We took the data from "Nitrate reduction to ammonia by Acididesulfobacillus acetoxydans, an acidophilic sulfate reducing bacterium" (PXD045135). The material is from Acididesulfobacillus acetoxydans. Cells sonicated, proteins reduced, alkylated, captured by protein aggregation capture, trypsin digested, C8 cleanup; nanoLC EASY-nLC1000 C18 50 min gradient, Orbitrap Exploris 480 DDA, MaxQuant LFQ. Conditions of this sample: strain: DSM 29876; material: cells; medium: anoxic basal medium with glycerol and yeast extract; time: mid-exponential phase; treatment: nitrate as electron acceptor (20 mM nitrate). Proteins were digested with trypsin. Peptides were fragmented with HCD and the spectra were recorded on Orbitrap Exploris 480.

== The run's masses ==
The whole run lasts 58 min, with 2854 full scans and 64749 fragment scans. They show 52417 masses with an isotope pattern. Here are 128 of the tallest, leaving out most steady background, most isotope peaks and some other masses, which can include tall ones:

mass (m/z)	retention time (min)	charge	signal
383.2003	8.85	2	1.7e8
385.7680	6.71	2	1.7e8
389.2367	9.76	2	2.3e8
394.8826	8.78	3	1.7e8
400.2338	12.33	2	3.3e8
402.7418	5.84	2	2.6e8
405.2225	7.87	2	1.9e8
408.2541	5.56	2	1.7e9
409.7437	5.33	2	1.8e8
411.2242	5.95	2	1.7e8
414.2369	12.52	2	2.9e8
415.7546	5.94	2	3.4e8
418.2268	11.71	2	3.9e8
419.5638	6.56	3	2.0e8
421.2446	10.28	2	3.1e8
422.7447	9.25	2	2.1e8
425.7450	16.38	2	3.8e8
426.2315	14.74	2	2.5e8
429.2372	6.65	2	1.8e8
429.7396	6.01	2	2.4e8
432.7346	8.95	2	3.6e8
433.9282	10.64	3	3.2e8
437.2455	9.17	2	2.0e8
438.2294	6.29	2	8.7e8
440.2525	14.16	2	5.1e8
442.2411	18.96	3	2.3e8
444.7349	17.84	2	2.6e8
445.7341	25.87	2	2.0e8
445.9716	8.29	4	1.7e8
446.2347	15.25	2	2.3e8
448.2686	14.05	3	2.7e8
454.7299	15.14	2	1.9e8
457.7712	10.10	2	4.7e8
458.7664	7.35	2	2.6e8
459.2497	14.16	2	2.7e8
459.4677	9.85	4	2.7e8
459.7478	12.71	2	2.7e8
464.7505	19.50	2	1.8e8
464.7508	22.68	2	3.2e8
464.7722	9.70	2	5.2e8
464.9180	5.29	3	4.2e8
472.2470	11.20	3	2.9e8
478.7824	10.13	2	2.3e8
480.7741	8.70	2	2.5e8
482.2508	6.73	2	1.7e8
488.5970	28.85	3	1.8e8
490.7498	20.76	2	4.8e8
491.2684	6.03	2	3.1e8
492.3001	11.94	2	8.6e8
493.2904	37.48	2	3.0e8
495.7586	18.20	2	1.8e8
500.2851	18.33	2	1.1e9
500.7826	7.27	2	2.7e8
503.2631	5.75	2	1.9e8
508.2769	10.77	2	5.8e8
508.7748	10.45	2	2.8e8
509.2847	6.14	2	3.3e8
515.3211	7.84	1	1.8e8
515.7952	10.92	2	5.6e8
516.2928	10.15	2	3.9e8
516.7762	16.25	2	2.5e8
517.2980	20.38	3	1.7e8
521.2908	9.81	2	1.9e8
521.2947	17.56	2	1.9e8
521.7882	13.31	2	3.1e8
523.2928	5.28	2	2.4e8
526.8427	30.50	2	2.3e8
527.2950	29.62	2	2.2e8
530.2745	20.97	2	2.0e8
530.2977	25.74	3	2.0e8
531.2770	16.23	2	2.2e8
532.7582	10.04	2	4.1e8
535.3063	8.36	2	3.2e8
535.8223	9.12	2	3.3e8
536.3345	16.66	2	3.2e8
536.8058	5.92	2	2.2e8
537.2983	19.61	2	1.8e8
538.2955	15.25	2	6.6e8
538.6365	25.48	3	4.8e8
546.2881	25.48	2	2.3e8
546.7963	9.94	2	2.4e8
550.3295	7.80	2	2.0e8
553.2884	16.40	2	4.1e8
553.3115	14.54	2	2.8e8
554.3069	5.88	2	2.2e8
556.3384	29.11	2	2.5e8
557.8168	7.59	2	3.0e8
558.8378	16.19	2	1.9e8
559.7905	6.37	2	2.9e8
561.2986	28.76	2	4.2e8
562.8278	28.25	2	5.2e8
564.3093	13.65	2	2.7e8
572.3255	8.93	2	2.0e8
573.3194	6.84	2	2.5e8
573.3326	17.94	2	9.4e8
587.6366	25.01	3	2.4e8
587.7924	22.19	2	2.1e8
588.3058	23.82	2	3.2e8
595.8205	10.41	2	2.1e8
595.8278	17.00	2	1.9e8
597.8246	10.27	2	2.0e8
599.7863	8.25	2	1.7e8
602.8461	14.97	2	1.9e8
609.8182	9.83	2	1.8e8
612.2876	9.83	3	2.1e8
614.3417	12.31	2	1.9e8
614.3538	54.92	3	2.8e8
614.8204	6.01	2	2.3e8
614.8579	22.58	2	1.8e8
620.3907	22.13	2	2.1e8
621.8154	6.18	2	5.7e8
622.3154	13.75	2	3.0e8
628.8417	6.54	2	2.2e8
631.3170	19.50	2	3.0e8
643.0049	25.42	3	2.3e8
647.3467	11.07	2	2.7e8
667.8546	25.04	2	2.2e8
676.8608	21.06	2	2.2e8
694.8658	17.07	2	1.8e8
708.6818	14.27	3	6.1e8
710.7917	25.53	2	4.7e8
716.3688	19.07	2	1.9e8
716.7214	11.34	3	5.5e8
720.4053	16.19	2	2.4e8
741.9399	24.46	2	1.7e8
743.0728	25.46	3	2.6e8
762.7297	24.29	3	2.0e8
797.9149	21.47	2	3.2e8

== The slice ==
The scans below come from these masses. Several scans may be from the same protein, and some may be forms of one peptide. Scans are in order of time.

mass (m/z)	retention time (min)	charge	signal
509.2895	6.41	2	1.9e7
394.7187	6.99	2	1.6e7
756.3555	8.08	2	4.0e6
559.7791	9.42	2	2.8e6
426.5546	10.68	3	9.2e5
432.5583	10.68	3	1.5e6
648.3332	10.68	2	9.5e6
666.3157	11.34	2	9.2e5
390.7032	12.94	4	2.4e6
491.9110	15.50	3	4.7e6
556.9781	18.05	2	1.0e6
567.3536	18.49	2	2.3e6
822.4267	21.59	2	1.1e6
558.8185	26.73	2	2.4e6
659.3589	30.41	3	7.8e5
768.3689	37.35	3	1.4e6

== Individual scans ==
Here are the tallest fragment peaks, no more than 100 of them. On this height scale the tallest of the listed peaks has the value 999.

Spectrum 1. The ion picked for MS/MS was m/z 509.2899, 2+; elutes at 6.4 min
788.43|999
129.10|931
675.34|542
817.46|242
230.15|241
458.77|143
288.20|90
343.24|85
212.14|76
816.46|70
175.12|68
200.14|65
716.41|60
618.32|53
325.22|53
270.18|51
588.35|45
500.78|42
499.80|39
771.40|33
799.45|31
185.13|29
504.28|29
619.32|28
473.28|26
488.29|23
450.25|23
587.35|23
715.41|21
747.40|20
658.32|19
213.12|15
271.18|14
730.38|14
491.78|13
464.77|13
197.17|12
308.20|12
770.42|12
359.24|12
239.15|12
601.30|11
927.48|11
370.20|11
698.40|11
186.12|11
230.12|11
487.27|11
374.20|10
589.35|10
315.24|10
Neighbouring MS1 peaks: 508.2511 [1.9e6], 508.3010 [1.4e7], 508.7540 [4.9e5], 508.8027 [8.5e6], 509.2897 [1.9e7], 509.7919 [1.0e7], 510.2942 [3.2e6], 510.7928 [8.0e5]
Shortlist:
1. TKLGNSEIR 99%
Peak identities: 175.12 is y1+ | 288.20 is y2+ | 504.28 is y4+ | 618.32 is y5+ | 675.34 is y6+ | 788.43 is y7+ | 458.77 is y8++ | 230.15 is b2+ | 343.24 is b3+ | 730.38 is b7+ | 271.18 is y2-NH3+ | 601.30 is y5-NH3+ | 658.32 is y6-NH3+ | 770.42 is y7-H2O+ | 771.40 is y7-NH3+ | 450.25 is y8-NH3++ | 212.14 is b2-H2O+ | 213.12 is b2-NH3+ | 325.22 is b3-H2O+ | 315.24 is a3+

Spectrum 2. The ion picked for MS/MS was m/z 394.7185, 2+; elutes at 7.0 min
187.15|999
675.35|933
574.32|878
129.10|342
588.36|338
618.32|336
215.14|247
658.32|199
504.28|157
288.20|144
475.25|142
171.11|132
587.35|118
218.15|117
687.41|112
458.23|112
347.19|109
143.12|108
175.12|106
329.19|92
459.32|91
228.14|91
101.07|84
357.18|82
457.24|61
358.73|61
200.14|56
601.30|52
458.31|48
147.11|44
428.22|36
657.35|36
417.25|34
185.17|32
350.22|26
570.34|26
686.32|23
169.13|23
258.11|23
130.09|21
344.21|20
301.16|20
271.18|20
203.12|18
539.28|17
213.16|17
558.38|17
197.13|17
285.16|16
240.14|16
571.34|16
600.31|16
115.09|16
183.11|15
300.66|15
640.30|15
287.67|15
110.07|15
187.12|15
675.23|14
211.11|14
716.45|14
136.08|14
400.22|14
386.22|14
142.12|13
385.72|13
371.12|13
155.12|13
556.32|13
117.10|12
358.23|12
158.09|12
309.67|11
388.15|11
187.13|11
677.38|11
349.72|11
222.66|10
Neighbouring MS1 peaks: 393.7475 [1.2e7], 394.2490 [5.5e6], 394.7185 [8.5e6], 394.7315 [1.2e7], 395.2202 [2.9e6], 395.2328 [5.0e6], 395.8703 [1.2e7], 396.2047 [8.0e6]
Compared with scan 1, this peptide measures about 229.14 Da lighter. Shared peaks include scan 1's y1+, y2+, y4+, y5+ and y6+.
Shortlist:
1. LGNSEIR 99%
Peak identities: 175.12 is y1+ | 288.20 is y2+ | 417.25 is y3+ | 504.28 is y4+ | 618.32 is y5+ | 309.67 is y5++ | 675.35 is y6+ | 171.11 is b2+ | 285.16 is b3+ | 158.09 is y1-NH3+ | 271.18 is y2-NH3+ | 400.22 is y3-NH3+ | 600.31 is y5-H2O+ | 601.30 is y5-NH3+ | 300.66 is y5-H2O++ | 301.16 is y5-NH3++ | 658.32 is y6-NH3+ | 143.12 is a2+ | 388.15 is internal-GNSE
Apparently also in the isolation window: TLVQEAK/2 at m/z 394.73, with 147.11 is y1+ | 215.14 is b2+ | 218.15 is y2+ | 347.19 is y3+ | 475.25 is y4+ | 574.32 is y5+ | 687.41 is y6+

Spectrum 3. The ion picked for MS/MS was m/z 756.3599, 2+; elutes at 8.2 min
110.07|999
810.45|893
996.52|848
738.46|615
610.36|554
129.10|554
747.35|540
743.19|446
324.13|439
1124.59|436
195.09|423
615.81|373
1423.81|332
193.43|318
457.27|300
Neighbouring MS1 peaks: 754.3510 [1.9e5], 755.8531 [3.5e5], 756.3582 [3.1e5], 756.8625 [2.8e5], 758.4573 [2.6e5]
Shortlist:
1. NSGEGAGEGPAQGVGPK 60%
Peak identities: 457.27 is y5+ | 810.45 is y9+ | 996.52 is y11+ | 129.10 is y1-H2O+ | 747.35 is precursor-H2O++

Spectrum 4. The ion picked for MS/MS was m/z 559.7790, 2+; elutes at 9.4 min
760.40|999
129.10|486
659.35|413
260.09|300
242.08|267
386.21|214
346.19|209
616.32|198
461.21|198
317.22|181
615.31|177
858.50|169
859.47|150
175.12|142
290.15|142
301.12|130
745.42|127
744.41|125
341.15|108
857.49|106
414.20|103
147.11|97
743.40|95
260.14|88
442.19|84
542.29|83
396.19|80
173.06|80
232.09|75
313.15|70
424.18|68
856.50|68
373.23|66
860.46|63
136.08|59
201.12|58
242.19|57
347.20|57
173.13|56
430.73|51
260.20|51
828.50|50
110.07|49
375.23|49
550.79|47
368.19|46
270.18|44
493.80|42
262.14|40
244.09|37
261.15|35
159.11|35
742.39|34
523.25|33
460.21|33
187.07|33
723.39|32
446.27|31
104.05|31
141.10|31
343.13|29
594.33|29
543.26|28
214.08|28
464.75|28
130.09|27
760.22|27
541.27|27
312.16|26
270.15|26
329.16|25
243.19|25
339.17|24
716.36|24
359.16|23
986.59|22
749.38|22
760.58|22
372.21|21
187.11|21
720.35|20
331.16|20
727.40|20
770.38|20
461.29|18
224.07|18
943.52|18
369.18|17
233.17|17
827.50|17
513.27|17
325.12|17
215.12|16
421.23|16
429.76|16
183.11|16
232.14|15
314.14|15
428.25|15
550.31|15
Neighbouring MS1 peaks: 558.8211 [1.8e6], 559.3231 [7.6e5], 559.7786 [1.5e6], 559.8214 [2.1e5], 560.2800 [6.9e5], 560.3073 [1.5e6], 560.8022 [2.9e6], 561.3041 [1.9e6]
Shortlist:
1. DGSVTVVDNGR 99%
Peak identities: 175.12 is y1+ | 232.14 is y2+ | 346.19 is y3+ | 461.21 is y4+ | 659.35 is y6+ | 760.40 is y7+ | 859.47 is y8+ | 173.06 is b2+ | 260.09 is b3+ | 359.16 is b4+ | 460.21 is b5+ | 329.16 is y3-NH3+ | 742.39 is y7-H2O+ | 421.23 is y8-H2O++ | 464.75 is y9-H2O++ | 242.08 is b3-H2O+ | 341.15 is b4-H2O+ | 442.19 is b5-H2O+ | 232.09 is a3+ | 331.16 is a4+ | 159.11 is internal-SV-CO | 173.13 is internal-VT-CO | 183.11 is internal-VT-H2O | 187.11 is internal-SV | 201.12 is internal-VT

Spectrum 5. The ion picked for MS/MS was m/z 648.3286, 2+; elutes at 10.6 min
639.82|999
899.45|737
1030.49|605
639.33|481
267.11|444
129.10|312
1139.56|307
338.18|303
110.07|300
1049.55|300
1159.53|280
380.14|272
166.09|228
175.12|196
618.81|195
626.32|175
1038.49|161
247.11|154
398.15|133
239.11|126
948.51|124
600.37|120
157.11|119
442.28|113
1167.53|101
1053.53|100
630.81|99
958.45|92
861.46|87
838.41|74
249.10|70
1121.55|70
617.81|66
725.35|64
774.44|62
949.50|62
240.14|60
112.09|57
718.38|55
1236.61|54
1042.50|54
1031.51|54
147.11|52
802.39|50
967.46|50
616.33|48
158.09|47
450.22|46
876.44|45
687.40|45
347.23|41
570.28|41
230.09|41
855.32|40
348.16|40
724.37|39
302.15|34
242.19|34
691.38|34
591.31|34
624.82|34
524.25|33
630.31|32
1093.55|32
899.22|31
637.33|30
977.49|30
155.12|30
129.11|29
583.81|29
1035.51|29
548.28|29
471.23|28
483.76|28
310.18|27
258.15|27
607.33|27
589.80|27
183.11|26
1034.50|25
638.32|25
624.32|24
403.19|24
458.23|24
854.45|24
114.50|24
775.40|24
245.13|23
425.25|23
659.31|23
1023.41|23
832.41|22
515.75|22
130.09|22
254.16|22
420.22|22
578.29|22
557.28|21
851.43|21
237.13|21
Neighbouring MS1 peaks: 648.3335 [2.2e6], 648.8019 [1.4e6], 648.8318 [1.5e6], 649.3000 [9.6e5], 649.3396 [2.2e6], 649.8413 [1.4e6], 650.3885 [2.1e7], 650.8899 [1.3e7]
Shortlist:
1. RPGMYIGTTGSR 90%
Peak identities: 175.12 is y1+ | 420.22 is y4+ | 578.29 is y6+ | 691.38 is y7+ | 854.45 is y8+ | 1042.50 is y10+ | 1139.56 is y11+ | 570.28 is y11++ | 254.16 is b2+ | 718.38 is b6+ | 775.40 is b7+ | 876.44 is b8+ | 977.49 is b9+ | 1034.50 is b10+ | 1121.55 is b11+ | 157.11 is y1-H2O+ | 158.09 is y1-NH3+ | 245.13 is y2-NH3+ | 302.15 is y3-NH3+ | 403.19 is y4-NH3+ | 967.46 is y9-H2O+ | 237.13 is b2-NH3+ | 129.11 is a1+ | 949.50 is a9+ | 1093.55 is a11+ | 639.33 is precursor-H2O++ | 639.82 is precursor-NH3++ | 112.09 is immonium R-NH3 | 1035.51 is b10+ M+1

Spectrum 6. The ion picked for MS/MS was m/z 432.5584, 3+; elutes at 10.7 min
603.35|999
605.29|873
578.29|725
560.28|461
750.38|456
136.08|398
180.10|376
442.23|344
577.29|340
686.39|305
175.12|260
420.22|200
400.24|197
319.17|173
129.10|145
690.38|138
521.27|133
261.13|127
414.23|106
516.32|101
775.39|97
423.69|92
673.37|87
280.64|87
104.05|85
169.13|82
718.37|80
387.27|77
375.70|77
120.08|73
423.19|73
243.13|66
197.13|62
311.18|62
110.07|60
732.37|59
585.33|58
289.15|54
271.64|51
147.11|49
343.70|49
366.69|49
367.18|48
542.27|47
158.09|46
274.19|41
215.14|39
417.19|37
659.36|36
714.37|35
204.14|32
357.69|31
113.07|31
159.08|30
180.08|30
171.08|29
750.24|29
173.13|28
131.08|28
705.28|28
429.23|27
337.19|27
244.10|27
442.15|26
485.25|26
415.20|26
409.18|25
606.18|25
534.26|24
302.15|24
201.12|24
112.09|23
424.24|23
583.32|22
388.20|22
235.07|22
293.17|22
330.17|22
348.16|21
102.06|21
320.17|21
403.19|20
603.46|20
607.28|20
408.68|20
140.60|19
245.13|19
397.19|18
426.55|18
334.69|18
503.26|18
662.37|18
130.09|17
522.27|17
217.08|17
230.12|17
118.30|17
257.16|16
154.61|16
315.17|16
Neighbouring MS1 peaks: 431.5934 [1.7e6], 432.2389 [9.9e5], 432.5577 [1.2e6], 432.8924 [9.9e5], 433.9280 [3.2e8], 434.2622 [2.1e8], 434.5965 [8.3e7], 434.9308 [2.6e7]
The same neutral mass as scan 5, in a different charge state and at about the same time. Shared peaks include that scan's b6+, b7+, y1+, y4+ and y6+.
Shortlist:
1. RPGMYIGTTGSR 99%
Peak identities: 175.12 is y1+ | 319.17 is y3+ | 420.22 is y4+ | 521.27 is y5+ | 578.29 is y6+ | 311.18 is b3+ | 442.23 is b4+ | 605.29 is b5+ | 718.37 is b6+ | 775.39 is b7+ | 388.20 is b7++ | 158.09 is y1-NH3+ | 245.13 is y2-NH3+ | 302.15 is y3-NH3+ | 403.19 is y4-NH3+ | 503.26 is y5-H2O+ | 560.28 is y6-H2O+ | 280.64 is y6-H2O++ | 673.37 is y7-H2O+ | 337.19 is y7-H2O++ | 293.17 is b3-H2O+ | 414.23 is a4+ | 577.29 is a5+ | 690.38 is a6+ | 426.55 is precursor-H2O+++ | 131.08 is internal-GT-CO | 159.08 is internal-GT | 104.05 is immonium M | 112.09 is immonium R-NH3 | 136.08 is immonium Y

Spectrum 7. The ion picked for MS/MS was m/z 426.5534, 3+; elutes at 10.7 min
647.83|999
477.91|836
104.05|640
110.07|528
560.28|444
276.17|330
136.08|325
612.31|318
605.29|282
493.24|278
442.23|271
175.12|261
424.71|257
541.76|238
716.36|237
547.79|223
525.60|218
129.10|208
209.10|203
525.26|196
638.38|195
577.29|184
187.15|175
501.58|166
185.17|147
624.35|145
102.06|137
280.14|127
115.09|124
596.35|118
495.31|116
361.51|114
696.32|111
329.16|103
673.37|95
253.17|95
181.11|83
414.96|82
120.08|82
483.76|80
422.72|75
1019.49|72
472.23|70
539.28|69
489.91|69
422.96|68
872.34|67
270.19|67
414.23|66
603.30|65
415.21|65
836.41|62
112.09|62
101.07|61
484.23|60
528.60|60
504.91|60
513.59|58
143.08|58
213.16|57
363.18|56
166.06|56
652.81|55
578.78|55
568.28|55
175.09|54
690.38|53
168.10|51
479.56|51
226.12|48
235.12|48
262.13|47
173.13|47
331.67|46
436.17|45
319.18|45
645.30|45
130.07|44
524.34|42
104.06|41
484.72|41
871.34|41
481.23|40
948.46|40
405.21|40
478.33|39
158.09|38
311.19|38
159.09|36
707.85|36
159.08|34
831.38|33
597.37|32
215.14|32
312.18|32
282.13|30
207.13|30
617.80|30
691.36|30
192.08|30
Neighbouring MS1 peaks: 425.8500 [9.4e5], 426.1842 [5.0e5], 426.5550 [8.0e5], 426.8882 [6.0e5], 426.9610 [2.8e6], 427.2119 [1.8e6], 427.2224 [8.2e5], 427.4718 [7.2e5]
Shortlist:
1. RPGMYIGT(-h2o)TGSR 45%
2. RPGMYIGTT(-h2o)GSR 45%
Peak identities (top candidate): 175.12 is y1+ | 319.18 is y3+ | 560.28 is y6+ | 673.37 is y7+ | 484.23 is y9++ | 311.19 is b3+ | 442.23 is b4+ | 605.29 is b5+ | 158.09 is y1-NH3+ | 414.23 is a4+ | 577.29 is a5+ | 104.05 is immonium M | 112.09 is immonium R-NH3 | 136.08 is immonium Y

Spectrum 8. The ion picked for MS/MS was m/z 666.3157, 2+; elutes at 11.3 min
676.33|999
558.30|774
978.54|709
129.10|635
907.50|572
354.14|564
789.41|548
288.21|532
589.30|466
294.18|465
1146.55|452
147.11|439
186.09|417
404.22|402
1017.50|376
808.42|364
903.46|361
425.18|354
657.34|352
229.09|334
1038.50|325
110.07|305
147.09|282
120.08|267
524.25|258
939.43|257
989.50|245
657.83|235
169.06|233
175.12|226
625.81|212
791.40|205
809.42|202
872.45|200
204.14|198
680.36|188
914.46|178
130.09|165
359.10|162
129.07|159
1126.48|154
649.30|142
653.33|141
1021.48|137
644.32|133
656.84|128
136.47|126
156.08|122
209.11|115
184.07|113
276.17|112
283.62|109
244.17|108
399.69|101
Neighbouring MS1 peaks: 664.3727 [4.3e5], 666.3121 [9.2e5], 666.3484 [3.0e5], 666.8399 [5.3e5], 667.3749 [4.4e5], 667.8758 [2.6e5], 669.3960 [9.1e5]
Shortlist:
1. GQENNLSGEDIR 99%
Peak identities: 175.12 is y1+ | 288.21 is y2+ | 589.30 is y5+ | 676.33 is y6+ | 789.41 is y7+ | 903.46 is y8+ | 1017.50 is y9+ | 1146.55 is y10+ | 186.09 is b2+ | 169.06 is b2-NH3+
Apparently also in the isolation window: TDHAVQTGEVFK/2 at m/z 666.34, with 147.11 is y1+ | 294.18 is y2+ | 354.14 is b3+ | 425.18 is b4+ | 524.25 is b5+ | 680.36 is y6+ | 808.42 is y7+ | 907.50 is y8+ | 978.54 is y9+ | 1038.50 is b10+

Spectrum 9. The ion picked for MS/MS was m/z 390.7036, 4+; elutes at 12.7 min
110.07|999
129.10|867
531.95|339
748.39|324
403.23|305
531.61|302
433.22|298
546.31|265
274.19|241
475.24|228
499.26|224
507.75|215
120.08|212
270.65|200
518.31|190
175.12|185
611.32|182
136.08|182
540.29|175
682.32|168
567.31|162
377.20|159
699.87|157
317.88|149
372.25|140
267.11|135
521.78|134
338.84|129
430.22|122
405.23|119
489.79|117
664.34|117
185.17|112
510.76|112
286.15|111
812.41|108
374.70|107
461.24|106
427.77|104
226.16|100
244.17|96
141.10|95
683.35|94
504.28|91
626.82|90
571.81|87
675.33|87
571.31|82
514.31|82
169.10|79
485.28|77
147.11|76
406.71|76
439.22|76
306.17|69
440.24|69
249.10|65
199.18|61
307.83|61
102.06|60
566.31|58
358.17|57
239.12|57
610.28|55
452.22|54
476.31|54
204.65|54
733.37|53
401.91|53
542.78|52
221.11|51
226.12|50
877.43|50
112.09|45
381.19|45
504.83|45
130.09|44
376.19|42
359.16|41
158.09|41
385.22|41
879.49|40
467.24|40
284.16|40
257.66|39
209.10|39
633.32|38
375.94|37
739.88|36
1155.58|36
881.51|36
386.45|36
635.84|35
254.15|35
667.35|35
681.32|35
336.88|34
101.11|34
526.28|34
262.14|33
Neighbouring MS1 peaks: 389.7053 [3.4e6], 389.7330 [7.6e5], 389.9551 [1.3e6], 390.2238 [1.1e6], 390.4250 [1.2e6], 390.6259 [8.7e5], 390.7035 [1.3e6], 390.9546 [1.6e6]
Shortlist:
1. REFIHEHAHEVR 99%
Peak identities: 175.12 is y1+ | 274.19 is y2+ | 403.23 is y3+ | 540.29 is y4+ | 270.65 is y4++ | 611.32 is y5+ | 306.17 is y5++ | 748.39 is y6+ | 374.70 is y6++ | 877.43 is y7+ | 439.22 is y7++ | 507.75 is y8++ | 338.84 is y8+++ | 286.15 is b2+ | 433.22 is b3+ | 546.31 is b4+ | 812.41 is b6+ | 406.71 is b6++ | 475.24 is b7++ | 510.76 is b8++ | 158.09 is y1-NH3+ | 385.22 is y3-H2O+ | 430.22 is y7-H2O++ | 405.23 is a3+ | 518.31 is a4+ | 386.45 is precursor-NH3++++ | 209.10 is internal-HA | 239.12 is internal-HE-CO | 249.10 is internal-HE-H2O | 267.11 is internal-HE | 102.06 is immonium E | 110.07 is immonium H | 112.09 is immonium R-NH3 | 120.08 is immonium F

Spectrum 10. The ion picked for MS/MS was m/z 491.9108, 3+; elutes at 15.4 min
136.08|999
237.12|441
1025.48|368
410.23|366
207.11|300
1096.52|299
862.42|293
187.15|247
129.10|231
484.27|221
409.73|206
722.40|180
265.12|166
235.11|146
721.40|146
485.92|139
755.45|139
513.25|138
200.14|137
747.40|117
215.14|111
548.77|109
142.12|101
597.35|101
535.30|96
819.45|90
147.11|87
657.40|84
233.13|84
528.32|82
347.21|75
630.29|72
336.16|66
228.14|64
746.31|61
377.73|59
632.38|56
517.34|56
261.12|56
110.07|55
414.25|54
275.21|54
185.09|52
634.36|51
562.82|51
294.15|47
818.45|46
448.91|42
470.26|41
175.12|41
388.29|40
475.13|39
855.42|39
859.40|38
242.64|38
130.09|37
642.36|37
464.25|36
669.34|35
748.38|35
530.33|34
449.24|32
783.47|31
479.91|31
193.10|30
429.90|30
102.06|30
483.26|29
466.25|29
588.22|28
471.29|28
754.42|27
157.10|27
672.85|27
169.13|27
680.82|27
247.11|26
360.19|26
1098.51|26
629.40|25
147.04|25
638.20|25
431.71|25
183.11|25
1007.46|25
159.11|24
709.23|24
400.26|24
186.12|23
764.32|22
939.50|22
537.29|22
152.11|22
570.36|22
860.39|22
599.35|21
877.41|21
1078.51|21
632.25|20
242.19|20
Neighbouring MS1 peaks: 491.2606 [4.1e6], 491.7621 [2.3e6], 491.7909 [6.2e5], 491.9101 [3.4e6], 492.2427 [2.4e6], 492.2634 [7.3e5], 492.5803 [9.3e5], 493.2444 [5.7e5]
Shortlist:
1. ITYAYDDDELKK 99%
Peak identities: 147.11 is y1+ | 275.21 is y2+ | 388.29 is y3+ | 517.34 is y4+ | 862.42 is y7+ | 431.71 is y7++ | 1025.48 is y8+ | 513.25 is y8++ | 1096.52 is y9+ | 548.77 is y9++ | 630.29 is y10++ | 680.82 is y11++ | 215.14 is b2+ | 449.24 is b4+ | 129.10 is y1-H2O+ | 130.09 is y1-NH3+ | 1078.51 is y9-H2O+ | 360.19 is b3-H2O+ | 187.15 is a2+ | 336.16 is internal-TYA | 475.13 is internal-DDDE | 102.06 is immonium E | 136.08 is immonium Y
Apparently also in the isolation window: YPSVAGIM(ox)K/2 at m/z 491.26, with 261.12 is b2+ | 294.15 is y2+ | 535.30 is y5+ | 634.36 is y6+ | 721.40 is y7+ | 818.45 is y8+

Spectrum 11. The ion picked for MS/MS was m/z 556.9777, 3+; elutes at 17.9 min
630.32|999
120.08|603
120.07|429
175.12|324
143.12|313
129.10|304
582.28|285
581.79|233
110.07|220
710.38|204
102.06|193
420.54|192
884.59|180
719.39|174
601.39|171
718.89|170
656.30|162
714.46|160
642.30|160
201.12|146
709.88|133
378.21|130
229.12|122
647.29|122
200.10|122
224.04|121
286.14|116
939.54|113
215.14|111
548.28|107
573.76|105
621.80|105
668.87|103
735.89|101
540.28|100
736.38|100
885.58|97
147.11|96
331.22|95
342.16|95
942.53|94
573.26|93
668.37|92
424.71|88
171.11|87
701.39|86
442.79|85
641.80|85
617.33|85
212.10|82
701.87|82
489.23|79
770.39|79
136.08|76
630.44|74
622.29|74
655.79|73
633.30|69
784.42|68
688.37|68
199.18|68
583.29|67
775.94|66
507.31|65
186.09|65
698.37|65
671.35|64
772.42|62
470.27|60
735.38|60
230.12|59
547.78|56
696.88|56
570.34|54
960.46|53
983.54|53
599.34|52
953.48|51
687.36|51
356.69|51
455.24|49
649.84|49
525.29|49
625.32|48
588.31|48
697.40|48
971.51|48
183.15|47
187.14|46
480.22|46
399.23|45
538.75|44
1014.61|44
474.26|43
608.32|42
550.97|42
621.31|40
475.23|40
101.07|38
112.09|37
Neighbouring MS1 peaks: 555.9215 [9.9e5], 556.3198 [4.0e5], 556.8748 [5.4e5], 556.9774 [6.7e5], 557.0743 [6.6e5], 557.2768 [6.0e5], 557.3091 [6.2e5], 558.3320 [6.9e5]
Shortlist: unidentified

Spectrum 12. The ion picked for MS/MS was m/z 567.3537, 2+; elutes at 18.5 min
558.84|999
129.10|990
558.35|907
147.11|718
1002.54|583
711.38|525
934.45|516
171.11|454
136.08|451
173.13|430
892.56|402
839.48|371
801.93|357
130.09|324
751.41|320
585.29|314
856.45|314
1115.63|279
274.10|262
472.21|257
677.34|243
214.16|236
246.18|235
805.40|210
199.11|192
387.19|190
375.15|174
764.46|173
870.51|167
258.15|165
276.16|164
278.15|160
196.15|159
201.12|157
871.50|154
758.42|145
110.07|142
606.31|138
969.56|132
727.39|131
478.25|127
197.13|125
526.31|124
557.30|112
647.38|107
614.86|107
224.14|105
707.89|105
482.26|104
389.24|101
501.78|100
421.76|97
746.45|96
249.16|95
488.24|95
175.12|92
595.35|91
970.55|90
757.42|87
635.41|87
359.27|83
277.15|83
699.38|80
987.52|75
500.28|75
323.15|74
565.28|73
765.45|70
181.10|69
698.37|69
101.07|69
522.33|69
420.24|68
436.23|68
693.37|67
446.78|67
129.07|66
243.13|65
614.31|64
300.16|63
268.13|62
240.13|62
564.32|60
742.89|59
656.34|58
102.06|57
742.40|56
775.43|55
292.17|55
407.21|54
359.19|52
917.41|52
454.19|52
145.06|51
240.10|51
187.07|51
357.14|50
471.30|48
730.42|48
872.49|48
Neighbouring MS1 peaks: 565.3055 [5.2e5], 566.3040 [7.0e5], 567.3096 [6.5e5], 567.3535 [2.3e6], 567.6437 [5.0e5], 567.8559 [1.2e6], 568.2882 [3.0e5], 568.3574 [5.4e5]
Shortlist:
1. QIKELYLVK 99%
Peak identities: 147.11 is y1+ | 246.18 is y2+ | 359.27 is y3+ | 522.33 is y4+ | 635.41 is y5+ | 764.46 is y6+ | 892.56 is y7+ | 446.78 is y7++ | 775.43 is b6+ | 129.10 is y1-H2O+ | 130.09 is y1-NH3+ | 746.45 is y6-H2O+ | 224.14 is b2-H2O+ | 482.26 is b4-NH3+ | 595.35 is b5-NH3+ | 757.42 is b6-H2O+ | 758.42 is b6-NH3+ | 870.51 is b7-H2O+ | 871.50 is b7-NH3+ | 969.56 is b8-H2O+ | 970.55 is b8-NH3+ | 101.07 is a1+ | 214.16 is a2+ | 558.35 is precursor-H2O++ | 558.84 is precursor-NH3++ | 102.06 is immonium E | 136.08 is immonium Y

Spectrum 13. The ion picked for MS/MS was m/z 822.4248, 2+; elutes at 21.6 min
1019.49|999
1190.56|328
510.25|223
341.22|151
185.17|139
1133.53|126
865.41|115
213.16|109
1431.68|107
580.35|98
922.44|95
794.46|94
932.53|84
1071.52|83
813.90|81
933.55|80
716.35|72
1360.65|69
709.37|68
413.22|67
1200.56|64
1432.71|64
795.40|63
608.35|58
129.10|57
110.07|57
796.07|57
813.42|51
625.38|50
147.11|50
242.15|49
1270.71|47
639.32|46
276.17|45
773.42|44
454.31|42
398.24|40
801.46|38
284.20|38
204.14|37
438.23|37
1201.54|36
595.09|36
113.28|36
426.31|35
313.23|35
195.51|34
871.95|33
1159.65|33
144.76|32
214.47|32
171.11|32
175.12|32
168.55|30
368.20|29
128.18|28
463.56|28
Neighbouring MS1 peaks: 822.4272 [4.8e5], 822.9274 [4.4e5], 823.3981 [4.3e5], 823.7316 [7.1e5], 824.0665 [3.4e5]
Shortlist:
1. VIAGLGNPGPEYAETR 99%
Peak identities: 175.12 is y1+ | 276.17 is y2+ | 639.32 is y5+ | 865.41 is y7+ | 922.44 is y8+ | 1019.49 is y9+ | 510.25 is y9++ | 1133.53 is y10+ | 1190.56 is y11+ | 1360.65 is y13+ | 1431.68 is y14+ | 716.35 is y14++ | 213.16 is b2+ | 284.20 is b3+ | 341.22 is b4+ | 454.31 is b5+ | 625.38 is b7+ | 608.35 is b7-NH3+ | 185.17 is a2+ | 313.23 is a4+ | 426.31 is a5+ | 813.42 is precursor-H2O++ | 171.11 is internal-GL | 242.15 is internal-IAG

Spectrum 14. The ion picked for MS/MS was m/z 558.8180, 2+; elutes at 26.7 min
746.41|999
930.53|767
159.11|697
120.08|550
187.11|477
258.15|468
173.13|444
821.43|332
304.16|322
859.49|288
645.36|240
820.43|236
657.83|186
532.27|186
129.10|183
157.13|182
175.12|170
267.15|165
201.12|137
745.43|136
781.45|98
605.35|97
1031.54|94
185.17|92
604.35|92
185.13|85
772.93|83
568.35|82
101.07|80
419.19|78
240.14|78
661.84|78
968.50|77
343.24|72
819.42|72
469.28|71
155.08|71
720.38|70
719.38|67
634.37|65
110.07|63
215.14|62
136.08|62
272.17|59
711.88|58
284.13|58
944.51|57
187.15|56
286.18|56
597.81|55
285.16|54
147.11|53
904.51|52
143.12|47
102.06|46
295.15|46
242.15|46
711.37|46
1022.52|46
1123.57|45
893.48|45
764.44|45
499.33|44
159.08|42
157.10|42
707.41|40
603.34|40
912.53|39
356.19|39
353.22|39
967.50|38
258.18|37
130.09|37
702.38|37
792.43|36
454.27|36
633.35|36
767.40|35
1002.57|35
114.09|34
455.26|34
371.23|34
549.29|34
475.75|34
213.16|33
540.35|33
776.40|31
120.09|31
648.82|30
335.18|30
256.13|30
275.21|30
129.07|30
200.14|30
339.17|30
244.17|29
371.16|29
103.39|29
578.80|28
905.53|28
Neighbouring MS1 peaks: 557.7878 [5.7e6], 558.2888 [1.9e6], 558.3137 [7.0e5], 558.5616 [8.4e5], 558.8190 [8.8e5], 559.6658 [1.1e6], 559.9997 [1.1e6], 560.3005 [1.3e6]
Shortlist:
1. SVAITLLDER 99%
Peak identities: 175.12 is y1+ | 304.16 is y2+ | 419.19 is y3+ | 532.27 is y4+ | 645.36 is y5+ | 746.41 is y6+ | 859.49 is y7+ | 930.53 is y8+ | 187.11 is b2+ | 258.15 is b3+ | 371.23 is b4+ | 912.53 is y8-H2O+ | 240.14 is b3-H2O+ | 353.22 is b4-H2O+ | 454.27 is b5-H2O+ | 159.11 is a2+ | 343.24 is a4+ | 187.15 is internal-IT-CO | 215.14 is internal-IT | 286.18 is internal-AIT | 102.06 is immonium E
Apparently also in the isolation window: LAGGVAVIQVGAATETEMKEKK/4 at m/z 558.31, with 147.11 is y1+ | 185.13 is b2+ | 242.15 is b3+ | 275.21 is y2+ | 469.28 is b6+ | 568.35 is b7+ | 792.43 is y6+ | 893.48 is y7+ | 1022.52 is y8+ | 1123.57 is y9+

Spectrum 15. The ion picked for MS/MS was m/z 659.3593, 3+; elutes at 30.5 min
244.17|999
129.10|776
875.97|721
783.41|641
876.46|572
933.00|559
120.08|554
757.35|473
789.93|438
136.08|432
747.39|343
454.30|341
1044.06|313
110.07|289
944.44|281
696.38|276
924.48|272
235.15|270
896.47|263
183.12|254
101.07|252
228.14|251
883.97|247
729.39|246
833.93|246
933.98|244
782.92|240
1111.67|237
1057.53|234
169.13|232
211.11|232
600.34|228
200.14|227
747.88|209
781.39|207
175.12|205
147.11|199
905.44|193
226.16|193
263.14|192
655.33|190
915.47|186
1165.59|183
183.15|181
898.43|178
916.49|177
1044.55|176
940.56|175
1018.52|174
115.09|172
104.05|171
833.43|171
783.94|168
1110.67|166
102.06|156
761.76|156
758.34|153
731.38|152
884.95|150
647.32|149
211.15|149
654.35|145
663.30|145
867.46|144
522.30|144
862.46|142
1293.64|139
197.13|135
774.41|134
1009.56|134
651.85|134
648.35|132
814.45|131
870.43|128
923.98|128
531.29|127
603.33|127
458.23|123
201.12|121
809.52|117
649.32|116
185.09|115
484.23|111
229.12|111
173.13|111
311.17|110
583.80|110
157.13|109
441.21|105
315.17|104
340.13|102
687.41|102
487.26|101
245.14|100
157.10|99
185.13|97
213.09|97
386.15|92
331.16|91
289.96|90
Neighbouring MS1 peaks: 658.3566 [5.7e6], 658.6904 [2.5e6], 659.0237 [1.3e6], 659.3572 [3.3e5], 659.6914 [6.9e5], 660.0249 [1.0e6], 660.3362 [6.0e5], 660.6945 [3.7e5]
Shortlist: unidentified

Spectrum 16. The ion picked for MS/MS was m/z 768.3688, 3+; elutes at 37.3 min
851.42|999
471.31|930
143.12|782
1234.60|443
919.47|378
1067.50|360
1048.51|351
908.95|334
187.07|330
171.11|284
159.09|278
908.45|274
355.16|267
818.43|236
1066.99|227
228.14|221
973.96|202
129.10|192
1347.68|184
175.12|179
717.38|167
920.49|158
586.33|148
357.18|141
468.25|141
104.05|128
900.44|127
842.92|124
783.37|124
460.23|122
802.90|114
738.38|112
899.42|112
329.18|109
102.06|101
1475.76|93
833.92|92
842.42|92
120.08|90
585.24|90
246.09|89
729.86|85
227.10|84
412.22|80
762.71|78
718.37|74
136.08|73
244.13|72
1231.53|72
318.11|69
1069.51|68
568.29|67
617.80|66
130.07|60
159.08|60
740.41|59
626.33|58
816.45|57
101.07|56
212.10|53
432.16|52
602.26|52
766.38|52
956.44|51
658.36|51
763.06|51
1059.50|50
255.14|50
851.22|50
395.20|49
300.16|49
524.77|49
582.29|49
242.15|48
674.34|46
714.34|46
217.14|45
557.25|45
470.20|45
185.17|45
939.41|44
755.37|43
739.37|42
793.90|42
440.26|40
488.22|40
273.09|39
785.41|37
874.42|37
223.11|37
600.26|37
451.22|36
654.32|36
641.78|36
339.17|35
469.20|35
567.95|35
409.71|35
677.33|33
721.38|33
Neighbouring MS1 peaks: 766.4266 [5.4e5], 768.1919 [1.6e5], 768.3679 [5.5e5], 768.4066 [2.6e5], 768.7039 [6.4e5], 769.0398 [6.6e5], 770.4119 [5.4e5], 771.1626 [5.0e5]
Shortlist:
1. GLGEMNPEQLWETTMDPAKR 99%
Peak identities: 175.12 is y1+ | 471.31 is y4+ | 586.33 is y5+ | 717.38 is y6+ | 818.43 is y7+ | 409.71 is y7++ | 919.47 is y8+ | 460.23 is y8++ | 1048.51 is y9+ | 524.77 is y9++ | 1234.60 is y10+ | 617.80 is y10++ | 1347.68 is y11+ | 674.34 is y11++ | 1475.76 is y12+ | 738.38 is y12++ | 802.90 is y13++ | 851.42 is y14++ | 908.45 is y15++ | 973.96 is y16++ | 1066.99 is y18++ | 171.11 is b2+ | 228.14 is b3+ | 357.18 is b4+ | 488.22 is b5+ | 602.26 is b6+ | 1069.51 is b10+ | 729.86 is y12-NH3++ | 793.90 is y13-H2O++ | 842.42 is y14-H2O++ | 842.92 is y14-NH3++ | 339.17 is b4-H2O+ | 470.20 is b5-H2O+ | 585.24 is b6-NH3+ | 143.12 is a2+ | 329.18 is a4+ | 159.08 is internal-GE-CO | 187.07 is internal-GE | 212.10 is internal-NP | 227.10 is internal-PE | 242.15 is internal-QL | 246.09 is internal-MN | 300.16 is internal-LGE | 318.11 is internal-GEM | 355.16 is internal-PEQ | 412.22 is internal-DPAK | 432.16 is internal-GEMN | 468.25 is internal-PEQL | 783.37 is internal-PEQLWE | 101.07 is immonium Q | 102.06 is immonium E | 104.05 is immonium M | 159.09 is immonium W | 908.95 is y15++ M+1 | 1067.50 is y18++ M+1

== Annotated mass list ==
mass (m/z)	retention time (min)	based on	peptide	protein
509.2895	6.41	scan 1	TKLGNSEIR	gyrB
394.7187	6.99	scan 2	LGNSEIR	gyrB
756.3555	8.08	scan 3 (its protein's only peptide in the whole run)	NSGEGAGEGPAQGVGPK (uncertain)	Major facilitator super MFS 1 (A0A8S0XAW7), if the peptide is right (rests on one peptide)
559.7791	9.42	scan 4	DGSVTVVDNGR	gyrB
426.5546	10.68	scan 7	RPGMYIGT(-h2o)TGSR (site uncertain)	gyrB
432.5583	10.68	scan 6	RPGMYIGTTGSR	gyrB
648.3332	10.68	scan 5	RPGMYIGTTGSR	gyrB
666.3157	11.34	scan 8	GQENNLSGEDIR	gyrB
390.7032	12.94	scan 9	REFIHEHAHEVR	gyrB
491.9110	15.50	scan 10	ITYAYDDDELKK	gyrB
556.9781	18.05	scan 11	unlabelled	-
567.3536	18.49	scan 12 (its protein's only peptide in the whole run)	QIKELYLVK	DUF1640 domain-containing protein (A0A8S0VY72) (rests on one peptide)
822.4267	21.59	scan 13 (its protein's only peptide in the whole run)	VIAGLGNPGPEYAETR	pth (rests on one peptide)
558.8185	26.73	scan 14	SVAITLLDER	gyrB
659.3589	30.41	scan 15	unlabelled	-
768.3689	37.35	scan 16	GLGEMNPEQLWETTMDPAKR	gyrB

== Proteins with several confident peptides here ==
- Scans 1, 2, 4, 5, 6, 7, 8, 9, 10, 14 and 16: 9 peptides of DNA gyrase subunit B (gyrB, A0A8S0WL58). These scans cover residues 63-74, 106-116, 241-250, 346-357, 379-387, 583-594, 611-630 and 659-670 of its 674 residues.